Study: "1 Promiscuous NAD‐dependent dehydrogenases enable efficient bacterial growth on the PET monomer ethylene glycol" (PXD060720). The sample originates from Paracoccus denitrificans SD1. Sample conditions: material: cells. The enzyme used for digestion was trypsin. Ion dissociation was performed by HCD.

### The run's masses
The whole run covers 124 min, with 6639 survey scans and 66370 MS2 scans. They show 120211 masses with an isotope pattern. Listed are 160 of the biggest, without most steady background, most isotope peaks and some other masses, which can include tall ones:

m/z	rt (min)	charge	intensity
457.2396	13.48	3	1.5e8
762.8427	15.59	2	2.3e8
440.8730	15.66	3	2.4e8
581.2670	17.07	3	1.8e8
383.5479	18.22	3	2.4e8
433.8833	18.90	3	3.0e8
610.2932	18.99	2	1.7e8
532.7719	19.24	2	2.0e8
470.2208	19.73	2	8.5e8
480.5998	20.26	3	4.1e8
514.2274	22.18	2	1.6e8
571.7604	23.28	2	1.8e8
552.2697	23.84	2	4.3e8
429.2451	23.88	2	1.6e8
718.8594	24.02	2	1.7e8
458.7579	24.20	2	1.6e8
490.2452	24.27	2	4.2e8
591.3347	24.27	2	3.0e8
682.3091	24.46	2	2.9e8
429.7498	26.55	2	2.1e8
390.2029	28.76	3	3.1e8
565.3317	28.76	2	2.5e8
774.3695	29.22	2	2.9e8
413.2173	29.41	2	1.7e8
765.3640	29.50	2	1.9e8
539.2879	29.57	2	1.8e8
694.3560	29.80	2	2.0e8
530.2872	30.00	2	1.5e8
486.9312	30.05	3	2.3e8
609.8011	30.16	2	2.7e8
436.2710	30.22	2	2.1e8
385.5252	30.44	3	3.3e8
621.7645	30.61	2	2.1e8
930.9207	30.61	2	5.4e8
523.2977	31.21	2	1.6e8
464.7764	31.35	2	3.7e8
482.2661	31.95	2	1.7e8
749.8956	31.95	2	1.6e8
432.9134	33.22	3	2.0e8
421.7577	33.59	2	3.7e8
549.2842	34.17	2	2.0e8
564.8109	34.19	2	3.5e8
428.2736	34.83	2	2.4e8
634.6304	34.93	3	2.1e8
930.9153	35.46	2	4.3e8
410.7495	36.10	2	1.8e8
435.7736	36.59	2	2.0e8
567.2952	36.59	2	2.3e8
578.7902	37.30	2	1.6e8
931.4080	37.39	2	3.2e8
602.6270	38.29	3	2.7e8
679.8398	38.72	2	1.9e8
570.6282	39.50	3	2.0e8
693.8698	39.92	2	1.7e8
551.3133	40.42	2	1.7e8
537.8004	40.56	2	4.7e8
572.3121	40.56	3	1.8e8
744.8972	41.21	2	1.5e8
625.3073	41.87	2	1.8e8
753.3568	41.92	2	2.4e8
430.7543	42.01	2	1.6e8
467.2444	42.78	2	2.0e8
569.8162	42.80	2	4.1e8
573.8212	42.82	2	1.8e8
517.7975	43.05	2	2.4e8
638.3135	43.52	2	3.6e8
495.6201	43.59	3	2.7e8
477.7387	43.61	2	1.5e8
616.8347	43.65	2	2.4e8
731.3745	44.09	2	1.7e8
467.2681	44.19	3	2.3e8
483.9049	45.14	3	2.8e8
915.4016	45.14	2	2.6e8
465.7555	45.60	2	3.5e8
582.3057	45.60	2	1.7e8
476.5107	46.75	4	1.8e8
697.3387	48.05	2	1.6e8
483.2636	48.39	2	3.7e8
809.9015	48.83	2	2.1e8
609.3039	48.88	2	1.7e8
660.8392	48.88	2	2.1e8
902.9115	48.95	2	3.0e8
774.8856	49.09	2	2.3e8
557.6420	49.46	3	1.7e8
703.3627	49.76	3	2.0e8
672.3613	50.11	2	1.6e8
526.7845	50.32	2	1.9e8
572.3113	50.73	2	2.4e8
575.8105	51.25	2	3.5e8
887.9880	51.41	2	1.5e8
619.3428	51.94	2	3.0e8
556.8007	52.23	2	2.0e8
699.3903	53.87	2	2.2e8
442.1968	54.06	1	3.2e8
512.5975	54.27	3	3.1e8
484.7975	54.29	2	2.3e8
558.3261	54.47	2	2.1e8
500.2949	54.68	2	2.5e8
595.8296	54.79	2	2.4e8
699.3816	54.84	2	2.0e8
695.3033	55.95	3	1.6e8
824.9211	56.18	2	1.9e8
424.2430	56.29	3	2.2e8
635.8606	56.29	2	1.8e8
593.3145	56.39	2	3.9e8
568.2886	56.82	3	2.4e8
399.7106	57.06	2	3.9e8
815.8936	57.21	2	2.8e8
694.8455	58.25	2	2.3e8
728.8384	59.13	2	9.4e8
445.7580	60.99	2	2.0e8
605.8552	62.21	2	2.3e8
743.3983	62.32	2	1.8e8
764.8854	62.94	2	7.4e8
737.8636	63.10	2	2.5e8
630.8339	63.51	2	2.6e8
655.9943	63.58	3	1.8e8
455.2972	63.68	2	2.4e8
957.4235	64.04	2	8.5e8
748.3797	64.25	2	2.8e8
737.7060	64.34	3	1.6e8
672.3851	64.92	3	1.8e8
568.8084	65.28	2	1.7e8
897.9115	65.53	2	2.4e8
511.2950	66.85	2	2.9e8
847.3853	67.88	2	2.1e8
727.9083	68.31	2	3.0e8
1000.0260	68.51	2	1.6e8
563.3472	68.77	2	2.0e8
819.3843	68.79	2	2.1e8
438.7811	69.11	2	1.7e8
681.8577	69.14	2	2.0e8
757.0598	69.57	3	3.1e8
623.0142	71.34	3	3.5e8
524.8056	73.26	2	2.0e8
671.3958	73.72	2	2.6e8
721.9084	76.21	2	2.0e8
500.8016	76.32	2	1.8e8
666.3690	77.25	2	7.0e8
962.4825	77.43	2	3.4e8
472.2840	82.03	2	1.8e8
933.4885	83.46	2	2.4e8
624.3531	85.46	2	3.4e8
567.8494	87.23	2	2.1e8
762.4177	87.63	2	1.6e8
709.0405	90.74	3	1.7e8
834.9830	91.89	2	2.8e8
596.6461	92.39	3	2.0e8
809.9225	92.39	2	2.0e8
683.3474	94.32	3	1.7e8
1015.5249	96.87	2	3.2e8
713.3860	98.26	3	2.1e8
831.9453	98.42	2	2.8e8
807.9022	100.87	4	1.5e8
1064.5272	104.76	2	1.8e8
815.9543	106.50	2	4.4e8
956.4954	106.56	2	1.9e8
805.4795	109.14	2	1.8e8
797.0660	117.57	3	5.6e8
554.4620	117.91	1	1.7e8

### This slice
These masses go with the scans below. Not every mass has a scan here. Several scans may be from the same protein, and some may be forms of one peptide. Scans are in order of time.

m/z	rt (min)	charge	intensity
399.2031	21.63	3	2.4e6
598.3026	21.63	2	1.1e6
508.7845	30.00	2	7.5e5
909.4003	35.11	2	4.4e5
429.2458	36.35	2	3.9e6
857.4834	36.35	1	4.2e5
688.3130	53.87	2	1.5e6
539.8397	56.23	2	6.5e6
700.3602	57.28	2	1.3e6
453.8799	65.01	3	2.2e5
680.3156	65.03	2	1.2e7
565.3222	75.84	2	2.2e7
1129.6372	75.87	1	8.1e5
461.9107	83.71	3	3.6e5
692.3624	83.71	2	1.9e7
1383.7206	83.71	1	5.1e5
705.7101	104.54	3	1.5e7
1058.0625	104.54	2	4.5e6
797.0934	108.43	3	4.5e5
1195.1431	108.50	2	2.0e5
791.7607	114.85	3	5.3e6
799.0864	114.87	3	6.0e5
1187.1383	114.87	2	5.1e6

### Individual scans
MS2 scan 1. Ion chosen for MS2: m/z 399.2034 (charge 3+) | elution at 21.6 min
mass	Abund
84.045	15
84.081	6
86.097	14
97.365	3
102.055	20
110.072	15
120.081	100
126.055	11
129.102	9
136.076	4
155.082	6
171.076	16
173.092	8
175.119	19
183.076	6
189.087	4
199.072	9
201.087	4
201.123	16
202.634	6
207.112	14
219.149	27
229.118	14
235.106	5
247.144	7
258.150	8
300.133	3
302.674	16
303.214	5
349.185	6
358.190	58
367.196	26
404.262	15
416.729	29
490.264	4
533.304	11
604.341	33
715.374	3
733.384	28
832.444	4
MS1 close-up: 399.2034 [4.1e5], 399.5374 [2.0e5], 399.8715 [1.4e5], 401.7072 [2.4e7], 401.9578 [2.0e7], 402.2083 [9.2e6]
Interpretation: ESFVEAETKR
Match probability: 0.99
Other possibilities: n/a
Protein: DNA-binding protein (Pden_2263, A1B4B1)
Peak labels: 175.119 y1, 303.214 y2, 404.262 y3, 202.634 y3++, 533.304 y4, 604.341 y5, 302.674 y5++, 733.384 y6, 367.196 y6++, 416.729 y7++, 490.264 y8++, 258.150 y4-H2O++, 715.374 y6-H2O, 358.190 y6-H2O++, 199.072 b2-H2O, 102.055 a1, 189.087 a2, 173.092 internal-EA-CO, 183.076 internal-EA-H2O, 201.087 internal-EA, 201.123 internal-VE-CO, 207.112 internal-SF-CO, 219.149 internal-FV-CO, 229.118 internal-VE, 235.106 internal-SF, 247.144 internal-FV, 84.045 imm(E-H2O), 84.081 imm(K-NH3), 120.081 imm(F)

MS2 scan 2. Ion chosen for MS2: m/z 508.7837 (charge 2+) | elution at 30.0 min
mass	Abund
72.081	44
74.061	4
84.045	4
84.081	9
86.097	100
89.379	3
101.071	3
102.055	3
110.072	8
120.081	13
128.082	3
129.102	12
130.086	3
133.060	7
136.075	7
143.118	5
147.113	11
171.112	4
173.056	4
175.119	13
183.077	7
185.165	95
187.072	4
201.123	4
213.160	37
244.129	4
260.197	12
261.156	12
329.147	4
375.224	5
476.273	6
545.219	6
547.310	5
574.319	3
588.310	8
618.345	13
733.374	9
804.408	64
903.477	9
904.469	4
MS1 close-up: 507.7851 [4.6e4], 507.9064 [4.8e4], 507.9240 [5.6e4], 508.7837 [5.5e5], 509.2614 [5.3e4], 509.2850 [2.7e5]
Interpretation: LVADAATDLK
Match probability: 0.99
Other possibilities: n/a
Protein: FAD-dependent pyridine nucleotide-disulfide oxidoreductase (Pden_3463, A1B7P0)
Peak labels: 147.113 y1, 260.197 y2, 375.224 y3, 476.273 y4, 547.310 y5, 618.345 y6, 733.374 y7, 804.408 y8, 903.477 y9, 213.160 b2, 129.102 y1-H2O, 130.086 y1-NH3, 185.165 a2, 143.118 internal-VA-CO, 171.112 internal-VA, 187.072 internal-AD, 244.129 internal-AAT, 329.147 internal-ADAA, 72.081 imm(V), 74.061 imm(T), 84.081 imm(K-NH3), 86.097 imm(L/I)

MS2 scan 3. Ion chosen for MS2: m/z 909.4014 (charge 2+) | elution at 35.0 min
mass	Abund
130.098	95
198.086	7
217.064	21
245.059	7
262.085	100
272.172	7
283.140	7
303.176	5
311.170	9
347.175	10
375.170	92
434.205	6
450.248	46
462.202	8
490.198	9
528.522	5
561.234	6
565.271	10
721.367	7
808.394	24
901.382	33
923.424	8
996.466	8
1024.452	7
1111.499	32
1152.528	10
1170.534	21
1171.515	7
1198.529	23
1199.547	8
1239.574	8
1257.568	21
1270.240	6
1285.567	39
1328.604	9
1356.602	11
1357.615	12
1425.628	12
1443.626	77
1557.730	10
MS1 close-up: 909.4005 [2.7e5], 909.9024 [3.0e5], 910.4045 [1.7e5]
Interpretation: no confident match

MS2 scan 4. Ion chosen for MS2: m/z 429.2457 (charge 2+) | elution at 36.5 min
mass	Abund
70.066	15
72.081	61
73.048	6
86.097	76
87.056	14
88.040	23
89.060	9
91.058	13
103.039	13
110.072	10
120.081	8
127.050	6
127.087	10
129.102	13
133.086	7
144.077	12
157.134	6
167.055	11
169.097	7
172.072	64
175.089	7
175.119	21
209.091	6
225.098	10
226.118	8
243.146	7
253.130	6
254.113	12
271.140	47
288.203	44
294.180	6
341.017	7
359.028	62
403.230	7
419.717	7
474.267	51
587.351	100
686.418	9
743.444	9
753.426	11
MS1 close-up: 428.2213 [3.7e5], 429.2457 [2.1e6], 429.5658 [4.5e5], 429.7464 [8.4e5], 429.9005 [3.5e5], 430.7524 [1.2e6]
Interpretation: NGVLGEIR
Match probability: 0.99
Other possibilities: n/a
Protein: DNA-binding protein (Pden_2263, A1B4B1)
Peak labels: 175.119 y1, 288.203 y2, 474.267 y4, 587.351 y5, 294.180 y5++, 686.418 y6, 743.444 y7, 172.072 b2, 271.140 b3, 253.130 b3-H2O, 254.113 b3-NH3, 87.056 a1, 144.077 a2, 243.146 a3, 72.081 imm(V), 86.097 imm(L/I)

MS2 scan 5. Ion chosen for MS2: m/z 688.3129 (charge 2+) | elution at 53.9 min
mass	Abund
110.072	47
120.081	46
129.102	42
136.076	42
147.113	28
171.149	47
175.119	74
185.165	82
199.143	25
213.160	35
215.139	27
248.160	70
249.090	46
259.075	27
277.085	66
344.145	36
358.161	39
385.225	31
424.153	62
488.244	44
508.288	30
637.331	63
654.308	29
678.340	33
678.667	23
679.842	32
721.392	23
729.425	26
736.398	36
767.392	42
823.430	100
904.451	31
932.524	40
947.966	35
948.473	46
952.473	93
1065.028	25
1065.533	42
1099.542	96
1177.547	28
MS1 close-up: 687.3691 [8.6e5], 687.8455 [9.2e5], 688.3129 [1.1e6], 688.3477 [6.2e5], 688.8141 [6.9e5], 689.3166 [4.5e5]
Interpretation: M[+15.9949]EFESVEAYVR
Match probability: 0.99
Other possibilities: n/a
Protein: DNA-binding protein (Pden_2263, A1B4B1)
Peak labels: 175.119 y1, 508.288 y4, 637.331 y5, 736.398 y6, 823.430 y7, 952.473 y8, 1099.542 y9, 277.085 b2, 424.153 b3, 259.075 b2-H2O, 249.090 a2, 120.081 imm(F), 136.076 imm(Y)

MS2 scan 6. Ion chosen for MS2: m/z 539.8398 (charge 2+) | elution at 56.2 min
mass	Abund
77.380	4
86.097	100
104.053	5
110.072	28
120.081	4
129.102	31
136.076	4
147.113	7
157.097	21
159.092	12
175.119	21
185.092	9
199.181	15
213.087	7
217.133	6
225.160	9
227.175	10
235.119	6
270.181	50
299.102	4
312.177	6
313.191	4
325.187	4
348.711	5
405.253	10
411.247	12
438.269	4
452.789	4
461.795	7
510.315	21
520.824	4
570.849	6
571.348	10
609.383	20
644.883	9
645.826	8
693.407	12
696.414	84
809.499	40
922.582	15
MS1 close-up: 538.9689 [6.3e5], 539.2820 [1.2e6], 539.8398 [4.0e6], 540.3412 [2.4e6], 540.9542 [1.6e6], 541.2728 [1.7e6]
Interpretation: GVLLSVVVHR
Match probability: 0.99
Other possibilities: n/a
Protein: DNA-binding protein (Pden_2263, A1B4B1)
Peak labels: 175.119 y1, 312.177 y2, 411.247 y3, 510.315 y4, 609.383 y5, 696.414 y6, 348.711 y6++, 809.499 y7, 405.253 y7++, 922.582 y8, 461.795 y8++, 157.097 b2, 270.181 b3, 452.789 b9++, 129.102 a2, 199.181 internal-LL-CO, 227.175 internal-LL, 86.097 imm(L/I), 110.072 imm(H)

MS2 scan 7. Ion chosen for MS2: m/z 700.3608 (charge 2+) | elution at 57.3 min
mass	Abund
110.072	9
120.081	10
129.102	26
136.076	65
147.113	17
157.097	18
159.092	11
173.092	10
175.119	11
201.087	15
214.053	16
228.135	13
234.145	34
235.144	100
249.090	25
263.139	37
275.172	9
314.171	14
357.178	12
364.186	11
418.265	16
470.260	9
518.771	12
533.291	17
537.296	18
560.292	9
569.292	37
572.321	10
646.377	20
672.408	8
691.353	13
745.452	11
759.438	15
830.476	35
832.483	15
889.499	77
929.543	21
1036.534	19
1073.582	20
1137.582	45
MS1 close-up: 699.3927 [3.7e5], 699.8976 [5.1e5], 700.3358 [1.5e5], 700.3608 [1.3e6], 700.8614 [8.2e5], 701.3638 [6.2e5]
Interpretation: YVTM[+15.9949]GSVLDAISK
Match probability: 0.99
Other possibilities: n/a
Protein: DNA-binding protein (Pden_2263, A1B4B1)
Peak labels: 147.113 y1, 234.145 y2, 418.265 y4, 533.291 y5, 646.377 y6, 745.452 y7, 832.483 y8, 889.499 y9, 1036.534 y10, 518.771 y10++, 1137.582 y11, 569.292 y11++, 263.139 b2, 364.186 b3, 129.102 y1-H2O, 1073.582 y11-CH4SO, 537.296 y11-CH4SO++, 560.292 y11-H2O++, 235.144 a2, 691.353 precursor-H2O++, 249.090 internal-TM[+15.9949], 136.076 imm(Y)

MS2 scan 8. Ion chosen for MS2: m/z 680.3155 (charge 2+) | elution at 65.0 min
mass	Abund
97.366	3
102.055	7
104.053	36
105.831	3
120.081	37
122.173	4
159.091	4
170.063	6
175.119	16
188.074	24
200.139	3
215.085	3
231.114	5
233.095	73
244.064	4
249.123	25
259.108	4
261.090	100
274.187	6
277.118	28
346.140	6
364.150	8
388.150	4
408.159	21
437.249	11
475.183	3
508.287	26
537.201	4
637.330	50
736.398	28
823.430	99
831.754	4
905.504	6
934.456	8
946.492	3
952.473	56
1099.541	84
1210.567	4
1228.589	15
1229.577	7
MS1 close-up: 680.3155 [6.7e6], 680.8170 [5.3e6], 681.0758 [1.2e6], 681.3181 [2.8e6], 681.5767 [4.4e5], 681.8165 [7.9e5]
Relative to scan 5, this peptide measures about 15.99 Da lighter. Shared peaks include that scan's y1, y4, y5, y6, y7, y8 and y9. Shifted by that mass: scan 5's b2 to 261.090, b3 to 408.159.
Interpretation: MEFESVEAYVR
Match probability: 0.99
Other possibilities: n/a
Protein: DNA-binding protein (Pden_2263, A1B4B1)
Peak labels: 175.119 y1, 274.187 y2, 437.249 y3, 508.287 y4, 637.330 y5, 736.398 y6, 823.430 y7, 952.473 y8, 1099.541 y9, 1228.589 y10, 261.090 b2, 408.159 b3, 537.201 b4, 934.456 y8-H2O, 1210.567 y10-H2O, 233.095 a2, 249.123 internal-EF-CO, 259.108 internal-EF-H2O, 277.118 internal-EF, 346.140 internal-FES-H2O, 364.150 internal-FES, 102.055 imm(E), 104.053 imm(M), 120.081 imm(F)

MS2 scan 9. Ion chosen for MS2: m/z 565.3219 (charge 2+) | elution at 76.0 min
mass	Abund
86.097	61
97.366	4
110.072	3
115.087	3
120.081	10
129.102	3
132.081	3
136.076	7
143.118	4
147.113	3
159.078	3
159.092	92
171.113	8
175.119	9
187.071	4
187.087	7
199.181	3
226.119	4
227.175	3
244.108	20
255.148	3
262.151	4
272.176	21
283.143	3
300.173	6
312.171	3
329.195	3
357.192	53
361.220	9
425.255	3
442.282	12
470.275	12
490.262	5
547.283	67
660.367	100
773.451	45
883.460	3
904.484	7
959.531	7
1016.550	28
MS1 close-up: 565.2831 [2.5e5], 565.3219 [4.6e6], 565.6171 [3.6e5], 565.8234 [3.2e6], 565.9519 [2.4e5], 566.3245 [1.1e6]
Interpretation: IGWILGEVSR
Match probability: 0.99
Other possibilities: n/a
Protein: DNA-binding protein (Pden_2263, A1B4B1)
Peak labels: 175.119 y1, 262.151 y2, 361.220 y3, 490.262 y4, 547.283 y5, 660.367 y6, 773.451 y7, 959.531 y8, 1016.550 y9, 171.113 b2, 357.192 b3, 470.275 b4, 143.118 a2, 329.195 a3, 442.282 a4, 159.078 internal-GE-CO, 187.071 internal-GE, 199.181 internal-IL-CO, 227.175 internal-IL, 244.108 internal-GW, 272.176 internal-WI-CO, 300.173 internal-WI, 86.097 imm(L/I), 159.092 imm(W)

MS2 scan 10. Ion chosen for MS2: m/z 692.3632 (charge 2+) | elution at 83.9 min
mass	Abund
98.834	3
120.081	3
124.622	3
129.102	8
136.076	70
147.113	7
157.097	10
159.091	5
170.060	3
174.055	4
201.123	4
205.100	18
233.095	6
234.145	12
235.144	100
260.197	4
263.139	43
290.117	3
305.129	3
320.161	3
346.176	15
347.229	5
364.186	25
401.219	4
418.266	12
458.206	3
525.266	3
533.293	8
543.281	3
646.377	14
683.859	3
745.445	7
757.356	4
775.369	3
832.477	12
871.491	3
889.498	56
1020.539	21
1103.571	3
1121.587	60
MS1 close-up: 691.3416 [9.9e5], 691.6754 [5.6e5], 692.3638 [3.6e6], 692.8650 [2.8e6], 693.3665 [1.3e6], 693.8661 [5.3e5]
Compared with scan 7, this peptide measures about 16.00 Da lighter. The peaks in common include scan 7's y1, y2, y4, y5, y6, y7, y8 and y9. Shifted by that mass: that scan's y10 to 1020.539, y11 to 1121.587.
Interpretation: YVTMGSVLDAISK
Match probability: 0.99
Other possibilities: n/a
Protein: DNA-binding protein (Pden_2263, A1B4B1)
Peak labels: 147.113 y1, 234.145 y2, 347.229 y3, 418.266 y4, 533.293 y5, 646.377 y6, 745.445 y7, 832.477 y8, 889.498 y9, 1020.539 y10, 1121.587 y11, 263.139 b2, 364.186 b3, 129.102 y1-H2O, 871.491 y9-H2O, 1103.571 y11-H2O, 346.176 b3-H2O, 235.144 a2, 201.123 internal-VT, 205.100 internal-TM-CO, 233.095 internal-TM, 290.117 internal-TMG, 136.076 imm(Y)

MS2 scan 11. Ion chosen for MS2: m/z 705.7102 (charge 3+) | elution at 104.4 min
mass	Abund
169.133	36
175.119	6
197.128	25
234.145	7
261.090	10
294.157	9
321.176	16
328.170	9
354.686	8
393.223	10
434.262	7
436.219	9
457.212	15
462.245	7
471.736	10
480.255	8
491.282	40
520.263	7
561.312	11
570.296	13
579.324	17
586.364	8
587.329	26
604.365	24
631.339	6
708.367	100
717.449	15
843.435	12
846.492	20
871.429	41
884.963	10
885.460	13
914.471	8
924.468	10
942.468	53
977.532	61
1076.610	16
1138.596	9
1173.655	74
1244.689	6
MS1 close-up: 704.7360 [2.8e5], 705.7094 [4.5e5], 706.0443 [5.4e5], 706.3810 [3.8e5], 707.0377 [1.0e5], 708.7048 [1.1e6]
Interpretation: HGVVSVEYAPVMELLGLSSK
Match probability: 0.99
Other possibilities: n/a
Protein: DNA-binding protein (Pden_2263, A1B4B1)
Peak labels: 234.145 y2, 321.176 y3, 434.262 y4, 491.282 y5, 604.365 y6, 717.449 y7, 846.492 y8, 977.532 y9, 1173.655 y11, 587.329 y11++, 1244.689 y12, 294.157 b3, 393.223 b4, 480.255 b5, 579.324 b6, 708.367 b7, 354.686 b7++, 871.429 b8, 436.219 b8++, 942.468 b9, 471.736 b9++, 520.263 b10++, 1138.596 b11, 462.245 b5-H2O, 561.312 b6-H2O, 843.435 a8, 914.471 a9, 169.133 internal-PV-CO, 197.128 internal-PV, 261.090 internal-ME, 328.170 internal-PVM, 457.212 internal-PVME, 570.296 internal-PVMEL

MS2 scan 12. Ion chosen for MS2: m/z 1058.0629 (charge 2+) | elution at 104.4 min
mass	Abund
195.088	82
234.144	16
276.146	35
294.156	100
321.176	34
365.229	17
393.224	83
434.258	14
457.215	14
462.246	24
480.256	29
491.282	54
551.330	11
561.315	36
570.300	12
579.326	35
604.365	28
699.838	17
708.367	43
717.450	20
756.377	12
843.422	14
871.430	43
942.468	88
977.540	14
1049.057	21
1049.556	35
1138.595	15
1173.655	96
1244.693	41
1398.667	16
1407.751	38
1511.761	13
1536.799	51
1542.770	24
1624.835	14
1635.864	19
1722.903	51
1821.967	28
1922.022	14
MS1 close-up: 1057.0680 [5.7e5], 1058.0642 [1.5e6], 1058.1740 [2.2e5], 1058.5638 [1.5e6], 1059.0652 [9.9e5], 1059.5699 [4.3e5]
Same neutral mass as scan 11, in a different charge state and at about the same time. The peaks in common include scan 11's y3, y4, y5, y6, y7, y9, y11 and y12.
Interpretation: HGVVSVEYAPVMELLGLSSK
Match probability: 0.99
Other possibilities: n/a
Protein: DNA-binding protein (Pden_2263, A1B4B1)
Peak labels: 234.144 y2, 321.176 y3, 434.258 y4, 491.282 y5, 604.365 y6, 717.450 y7, 977.540 y9, 1173.655 y11, 1244.693 y12, 1407.751 y13, 1536.799 y14, 1635.864 y15, 1722.903 y16, 1821.967 y17, 195.088 b2, 294.156 b3, 393.224 b4, 480.256 b5, 579.326 b6, 708.367 b7, 871.430 b8, 942.468 b9, 1138.595 b11, 1398.667 b13, 699.838 b13++, 1511.761 b14, 756.377 b14++, 1624.835 b15, 276.146 b3-H2O, 462.246 b5-H2O, 561.315 b6-H2O, 365.229 a4, 551.330 a6, 1049.057 precursor-H2O++, 1049.556 precursor-NH3++, 457.215 internal-PVME

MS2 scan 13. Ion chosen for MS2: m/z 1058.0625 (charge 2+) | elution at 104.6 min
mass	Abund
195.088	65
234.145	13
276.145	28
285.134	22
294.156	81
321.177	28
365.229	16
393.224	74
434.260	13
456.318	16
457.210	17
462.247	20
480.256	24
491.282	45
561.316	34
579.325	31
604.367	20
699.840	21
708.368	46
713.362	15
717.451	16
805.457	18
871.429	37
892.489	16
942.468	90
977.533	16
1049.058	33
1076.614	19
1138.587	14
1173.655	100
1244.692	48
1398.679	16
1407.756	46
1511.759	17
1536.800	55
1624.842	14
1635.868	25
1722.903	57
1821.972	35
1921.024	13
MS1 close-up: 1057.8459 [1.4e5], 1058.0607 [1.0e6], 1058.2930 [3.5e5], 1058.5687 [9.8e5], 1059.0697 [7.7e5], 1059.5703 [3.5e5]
The same precursor as scan 12 and at about the same time. The peaks in common include scan 12's y9, y11, y12, y13, y14, y15, y16 and y17.
Interpretation: HGVVSVEYAPVMELLGLSSK
Match probability: 0.99
Other possibilities: n/a
Protein: DNA-binding protein (Pden_2263, A1B4B1)
Peak labels: 234.145 y2, 321.177 y3, 434.260 y4, 491.282 y5, 604.367 y6, 717.451 y7, 977.533 y9, 1173.655 y11, 1244.692 y12, 1407.756 y13, 1536.800 y14, 1635.868 y15, 1722.903 y16, 1821.972 y17, 1921.024 y18, 195.088 b2, 294.156 b3, 393.224 b4, 480.256 b5, 579.325 b6, 708.368 b7, 871.429 b8, 942.468 b9, 1138.587 b11, 1398.679 b13, 699.840 b13++, 1511.759 b14, 1624.842 b15, 276.145 b3-H2O, 462.247 b5-H2O, 561.316 b6-H2O, 365.229 a4, 1049.058 precursor-H2O++, 457.210 internal-PVME
Likely co-fragmented peptide: FHTVDLPDFPTIEVYTTRPDTLMGASFVALSPDHPLVK [z=4] - 285.134 b2, 456.318 y4, 713.362 b6, 805.457 y7, 892.489 y8, 1076.614 y10

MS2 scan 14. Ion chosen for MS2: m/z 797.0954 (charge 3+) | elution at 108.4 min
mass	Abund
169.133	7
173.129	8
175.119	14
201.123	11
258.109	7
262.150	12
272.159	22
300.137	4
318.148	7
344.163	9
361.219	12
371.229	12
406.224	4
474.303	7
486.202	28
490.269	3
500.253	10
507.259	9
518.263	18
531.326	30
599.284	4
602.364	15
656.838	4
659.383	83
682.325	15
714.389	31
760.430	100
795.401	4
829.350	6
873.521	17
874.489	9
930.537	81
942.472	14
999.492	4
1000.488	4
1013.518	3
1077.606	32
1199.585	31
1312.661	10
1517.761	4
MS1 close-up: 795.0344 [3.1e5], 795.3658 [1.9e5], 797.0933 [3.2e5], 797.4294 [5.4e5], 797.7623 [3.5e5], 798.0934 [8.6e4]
Interpretation: SLAVM[+15.9949]PVPMAADLFGITGAGIVSR
Match probability: 0.99
Other possibilities: n/a
Protein: DNA-binding protein (Pden_2263, A1B4B1)
Peak labels: 175.119 y1, 262.150 y2, 361.219 y3, 474.303 y4, 531.326 y5, 602.364 y6, 659.383 y7, 760.430 y8, 873.521 y9, 930.537 y10, 1077.606 y11, 201.123 b2, 272.159 b3, 371.229 b4, 518.263 b5, 714.389 b7, 942.472 b9, 1013.518 b10, 1199.585 b12, 1312.661 b13, 500.253 b5-H2O, 173.129 a2, 490.269 a5, 258.109 internal-AAD, 300.137 internal-PMA, 318.148 internal-AVM[+15.9949], 344.163 internal-VM[+15.9949]P, 486.202 internal-PMAAD, 599.284 internal-PMAADL

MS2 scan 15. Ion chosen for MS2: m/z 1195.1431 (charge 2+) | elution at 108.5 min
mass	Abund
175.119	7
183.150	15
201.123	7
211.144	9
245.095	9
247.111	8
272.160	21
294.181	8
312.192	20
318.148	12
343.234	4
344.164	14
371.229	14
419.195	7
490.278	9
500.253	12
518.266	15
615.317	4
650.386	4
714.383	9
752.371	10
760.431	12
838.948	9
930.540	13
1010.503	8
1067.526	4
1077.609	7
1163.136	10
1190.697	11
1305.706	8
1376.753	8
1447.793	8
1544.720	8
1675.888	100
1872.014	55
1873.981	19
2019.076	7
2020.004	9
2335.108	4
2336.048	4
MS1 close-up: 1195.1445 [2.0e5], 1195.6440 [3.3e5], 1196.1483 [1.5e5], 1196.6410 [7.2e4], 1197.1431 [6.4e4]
The same neutral mass as scan 14, in a different charge state and at about the same time. Shared peaks include that scan's b3, b4, b5, b7, y1, y8, y10 and y11.
Interpretation: SLAVM[+15.9949]PVPMAADLFGITGAGIVSR
Match probability: 0.90
Other possibilities: n/a
Protein: DNA-binding protein (Pden_2263, A1B4B1)
Peak labels: 175.119 y1, 760.431 y8, 930.540 y10, 1077.609 y11, 1190.697 y12, 1305.706 y13, 1376.753 y14, 1447.793 y15, 1675.888 y17, 1872.014 y19, 2019.076 y20, 201.123 b2, 272.160 b3, 371.229 b4, 518.266 b5, 615.317 b6, 714.383 b7, 500.253 b5-H2O, 650.386 b7-CH4SO, 343.234 a4, 1163.136 precursor-CH4SO++, 245.095 internal-M[+15.9949]P, 247.111 internal-VM[+15.9949], 294.181 internal-PVP, 318.148 internal-AVM[+15.9949], 344.164 internal-VM[+15.9949]P

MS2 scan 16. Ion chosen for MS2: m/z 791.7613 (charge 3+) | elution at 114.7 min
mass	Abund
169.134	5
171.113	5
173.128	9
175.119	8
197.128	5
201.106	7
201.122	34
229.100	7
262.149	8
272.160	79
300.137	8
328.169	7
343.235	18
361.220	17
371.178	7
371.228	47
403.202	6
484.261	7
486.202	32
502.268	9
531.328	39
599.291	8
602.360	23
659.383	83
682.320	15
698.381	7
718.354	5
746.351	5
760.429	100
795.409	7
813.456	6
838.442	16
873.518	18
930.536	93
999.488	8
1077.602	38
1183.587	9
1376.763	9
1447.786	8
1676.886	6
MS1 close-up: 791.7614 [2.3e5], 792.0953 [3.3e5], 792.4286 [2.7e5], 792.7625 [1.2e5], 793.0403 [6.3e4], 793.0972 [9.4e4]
Relative to scan 14, the neutral mass is about 16.00 Da lighter. Shared peaks include that scan's y3, y5, y6, y7, y8, y9, y10 and y11. Moved by the same mass: scan 14's b5 to 502.268, b7 to 698.381, b12 to 1183.587.
Interpretation: SLAVMPVPMAADLFGITGAGIVSR
Match probability: 0.99
Other possibilities: n/a
Protein: DNA-binding protein (Pden_2263, A1B4B1)
Peak labels: 175.119 y1, 262.149 y2, 361.220 y3, 531.328 y5, 602.360 y6, 659.383 y7, 760.429 y8, 873.518 y9, 930.536 y10, 1077.602 y11, 1376.763 y14, 1447.786 y15, 838.442 y17++, 201.122 b2, 272.160 b3, 371.228 b4, 502.268 b5, 698.381 b7, 1183.587 b12, 484.261 b5-H2O, 173.128 a2, 343.235 a4, 169.134 internal-PV-CO, 171.113 internal-AV, 197.128 internal-PV, 201.106 internal-MP-CO, 229.100 internal-MP, 300.137 internal-PMA, 328.169 internal-VMP, 486.202 internal-PMAAD

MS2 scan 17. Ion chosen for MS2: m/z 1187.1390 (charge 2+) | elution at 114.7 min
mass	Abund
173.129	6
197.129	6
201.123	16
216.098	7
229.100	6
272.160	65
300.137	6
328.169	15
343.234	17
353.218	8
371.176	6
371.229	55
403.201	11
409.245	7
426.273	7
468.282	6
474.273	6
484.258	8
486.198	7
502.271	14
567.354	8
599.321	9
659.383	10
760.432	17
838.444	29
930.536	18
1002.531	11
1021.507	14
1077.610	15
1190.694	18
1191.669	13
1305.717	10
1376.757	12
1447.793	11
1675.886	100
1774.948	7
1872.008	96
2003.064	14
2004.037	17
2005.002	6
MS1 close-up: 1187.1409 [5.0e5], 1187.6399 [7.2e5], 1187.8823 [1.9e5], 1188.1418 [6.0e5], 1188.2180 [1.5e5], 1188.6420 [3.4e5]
The same neutral mass as scan 16, in a different charge state and at about the same time. Shared peaks include scan 16's b5, y7, y8, y10, y11, y14, y15 and y17++.
Interpretation: SLAVMPVPMAADLFGITGAGIVSR
Match probability: 0.99
Other possibilities: n/a
Protein: DNA-binding protein (Pden_2263, A1B4B1)
Peak labels: 659.383 y7, 760.432 y8, 930.536 y10, 1077.610 y11, 1190.694 y12, 1305.717 y13, 1376.757 y14, 1447.793 y15, 1675.886 y17, 838.444 y17++, 1774.948 y18, 1872.008 y19, 2003.064 y20, 201.123 b2, 272.160 b3, 371.229 b4, 502.271 b5, 599.321 b6, 353.218 b4-H2O, 484.258 b5-H2O, 173.129 a2, 343.234 a4, 474.273 a5, 197.129 internal-PV, 229.100 internal-MP, 300.137 internal-PMA, 328.169 internal-VMP, 371.176 internal-PMAA

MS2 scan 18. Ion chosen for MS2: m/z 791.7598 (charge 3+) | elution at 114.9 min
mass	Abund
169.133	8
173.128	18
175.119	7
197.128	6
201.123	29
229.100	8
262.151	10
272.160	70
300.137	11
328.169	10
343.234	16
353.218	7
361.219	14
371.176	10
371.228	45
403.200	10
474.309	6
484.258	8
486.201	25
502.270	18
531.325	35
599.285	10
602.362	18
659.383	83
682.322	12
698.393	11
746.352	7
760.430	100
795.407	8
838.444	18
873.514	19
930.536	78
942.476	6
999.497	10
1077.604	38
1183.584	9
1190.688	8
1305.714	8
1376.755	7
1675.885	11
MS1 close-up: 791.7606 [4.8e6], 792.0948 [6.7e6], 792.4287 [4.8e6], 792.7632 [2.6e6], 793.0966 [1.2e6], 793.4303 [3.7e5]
The same precursor as scan 16 and at about the same time. Shared peaks include scan 16's y6, y7, y8, y9, y10, y11, y14 and y17++.
Interpretation: SLAVMPVPMAADLFGITGAGIVSR
Match probability: 0.99
Other possibilities: n/a
Protein: DNA-binding protein (Pden_2263, A1B4B1)
Peak labels: 175.119 y1, 262.151 y2, 361.219 y3, 531.325 y5, 602.362 y6, 659.383 y7, 760.430 y8, 873.514 y9, 930.536 y10, 1077.604 y11, 1190.688 y12, 1305.714 y13, 1376.755 y14, 1675.885 y17, 838.444 y17++, 201.123 b2, 272.160 b3, 371.228 b4, 502.270 b5, 698.393 b7, 1183.584 b12, 353.218 b4-H2O, 484.258 b5-H2O, 173.128 a2, 343.234 a4, 169.133 internal-PV-CO, 197.128 internal-PV, 229.100 internal-MP, 300.137 internal-PMA, 328.169 internal-VMP, 371.176 internal-PMAA, 486.201 internal-PMAAD, 599.285 internal-PMAADL

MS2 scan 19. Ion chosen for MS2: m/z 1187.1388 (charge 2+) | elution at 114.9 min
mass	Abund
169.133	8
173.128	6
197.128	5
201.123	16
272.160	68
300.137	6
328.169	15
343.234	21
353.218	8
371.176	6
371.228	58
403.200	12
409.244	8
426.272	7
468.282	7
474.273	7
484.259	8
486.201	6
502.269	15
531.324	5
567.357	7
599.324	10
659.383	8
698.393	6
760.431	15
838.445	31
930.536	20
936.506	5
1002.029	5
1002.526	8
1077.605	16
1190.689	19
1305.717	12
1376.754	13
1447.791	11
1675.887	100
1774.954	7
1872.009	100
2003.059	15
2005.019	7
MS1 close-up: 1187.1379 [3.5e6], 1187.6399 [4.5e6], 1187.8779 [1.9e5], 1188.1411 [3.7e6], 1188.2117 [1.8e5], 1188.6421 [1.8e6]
The same precursor as scan 17 and at about the same time. Shared peaks include that scan's y13, y14, y15, y17, y17++, y18, y19 and y20.
Interpretation: SLAVMPVPMAADLFGITGAGIVSR
Match probability: 0.99
Other possibilities: n/a
Protein: DNA-binding protein (Pden_2263, A1B4B1)
Peak labels: 531.324 y5, 659.383 y7, 760.431 y8, 930.536 y10, 1077.605 y11, 1190.689 y12, 1305.717 y13, 1376.754 y14, 1447.791 y15, 1675.887 y17, 838.445 y17++, 1774.954 y18, 1872.009 y19, 936.506 y19++, 2003.059 y20, 1002.029 y20++, 201.123 b2, 272.160 b3, 371.228 b4, 502.269 b5, 599.324 b6, 698.393 b7, 353.218 b4-H2O, 484.259 b5-H2O, 173.128 a2, 343.234 a4, 474.273 a5, 169.133 internal-PV-CO, 197.128 internal-PV, 300.137 internal-PMA, 328.169 internal-VMP, 371.176 internal-PMAA, 486.201 internal-PMAAD, 1002.526 y20++ isotope

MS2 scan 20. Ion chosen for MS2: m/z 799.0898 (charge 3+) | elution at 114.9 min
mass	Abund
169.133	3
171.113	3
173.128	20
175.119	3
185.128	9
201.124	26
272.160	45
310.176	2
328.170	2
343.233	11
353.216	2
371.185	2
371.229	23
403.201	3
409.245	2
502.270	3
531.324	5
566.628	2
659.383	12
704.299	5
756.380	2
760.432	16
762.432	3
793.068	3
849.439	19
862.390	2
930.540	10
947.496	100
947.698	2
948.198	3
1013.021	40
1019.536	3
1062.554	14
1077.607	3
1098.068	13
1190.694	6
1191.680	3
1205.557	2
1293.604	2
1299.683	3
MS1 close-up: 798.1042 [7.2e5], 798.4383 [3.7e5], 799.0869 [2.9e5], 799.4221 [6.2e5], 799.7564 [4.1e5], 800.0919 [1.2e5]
Relative to scan 17, this peptide measures about 21.98 Da heavier. Shared peaks include scan 17's b3, b4, b5, y7, y8, y10, y11 and y12. Moved by the same mass, divided by the ion's charge: that scan's y17++ to 849.439.
Interpretation: SLAVMPVPMAADLFGITGAGIVSR + a sodium ion in place of a proton (+21.982 Da) (site open)
Match probability: 0.90
Other possibilities: n/a
Protein: DNA-binding protein (Pden_2263, A1B4B1)
Peak labels: 175.119 y1, 531.324 y5, 659.383 y7, 760.432 y8, 930.540 y10, 1077.607 y11, 1190.694 y12, 849.439 y17++, 947.496 y19++, 1013.021 y20++, 1062.554 y21++, 1098.068 y22++, 201.124 b2, 272.160 b3, 371.229 b4, 502.270 b5, 1205.557 b12, 353.216 b4-H2O, 173.128 a2, 343.233 a4, 171.113 internal-AV, 185.128 internal-LA, 328.170 internal-VMP

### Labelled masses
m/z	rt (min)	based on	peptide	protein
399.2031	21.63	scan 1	ESFVEAETKR	DNA-binding protein (A1B4B1)
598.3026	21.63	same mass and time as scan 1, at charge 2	ESFVEAETKR	DNA-binding protein (A1B4B1)
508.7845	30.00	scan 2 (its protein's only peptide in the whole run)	LVADAATDLK	FAD-dependent pyridine nucleotide-disulfide oxidoreductase (A1B7P0) (rests on one peptide)
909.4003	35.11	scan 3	unknown	-
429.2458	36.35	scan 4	NGVLGEIR	DNA-binding protein (A1B4B1)
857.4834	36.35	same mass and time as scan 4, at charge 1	NGVLGEIR	DNA-binding protein (A1B4B1)
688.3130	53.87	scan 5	M[+15.9949]EFESVEAYVR	DNA-binding protein (A1B4B1)
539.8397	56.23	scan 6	GVLLSVVVHR	DNA-binding protein (A1B4B1)
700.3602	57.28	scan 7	YVTM[+15.9949]GSVLDAISK	DNA-binding protein (A1B4B1)
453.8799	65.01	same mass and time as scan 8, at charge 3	MEFESVEAYVR	DNA-binding protein (A1B4B1)
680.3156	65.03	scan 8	MEFESVEAYVR	DNA-binding protein (A1B4B1)
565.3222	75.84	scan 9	IGWILGEVSR	DNA-binding protein (A1B4B1)
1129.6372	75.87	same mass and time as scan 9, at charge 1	IGWILGEVSR	DNA-binding protein (A1B4B1)
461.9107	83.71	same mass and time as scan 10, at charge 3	YVTMGSVLDAISK	DNA-binding protein (A1B4B1)
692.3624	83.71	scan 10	YVTMGSVLDAISK	DNA-binding protein (A1B4B1)
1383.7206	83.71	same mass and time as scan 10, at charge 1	YVTMGSVLDAISK	DNA-binding protein (A1B4B1)
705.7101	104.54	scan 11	HGVVSVEYAPVMELLGLSSK	DNA-binding protein (A1B4B1)
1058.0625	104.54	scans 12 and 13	HGVVSVEYAPVMELLGLSSK	DNA-binding protein (A1B4B1)
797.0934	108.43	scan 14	SLAVM[+15.9949]PVPMAADLFGITGAGIVSR	DNA-binding protein (A1B4B1)
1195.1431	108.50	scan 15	SLAVM[+15.9949]PVPMAADLFGITGAGIVSR	DNA-binding protein (A1B4B1)
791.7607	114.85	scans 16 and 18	SLAVMPVPMAADLFGITGAGIVSR	DNA-binding protein (A1B4B1)
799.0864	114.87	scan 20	SLAVMPVPMAADLFGITGAGIVSR with a sodium ion in place of a proton (+21.982 Da); the site is not settled	DNA-binding protein (A1B4B1)
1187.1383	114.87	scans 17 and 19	SLAVMPVPMAADLFGITGAGIVSR	DNA-binding protein (A1B4B1)

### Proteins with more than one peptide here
- Scans 1, 4, 5, 6, 7, 8, 9, 10, 11, 12, 13, 14, 15, 16, 17, 18, 19 and 20: 8 peptides of DNA-binding protein (Pden_2263, A1B4B1). These scans cover residues 1-11, 18-41, 44-51, 57-69, 87-106, 114-123, 130-139 and 169-178 of its 185 residues.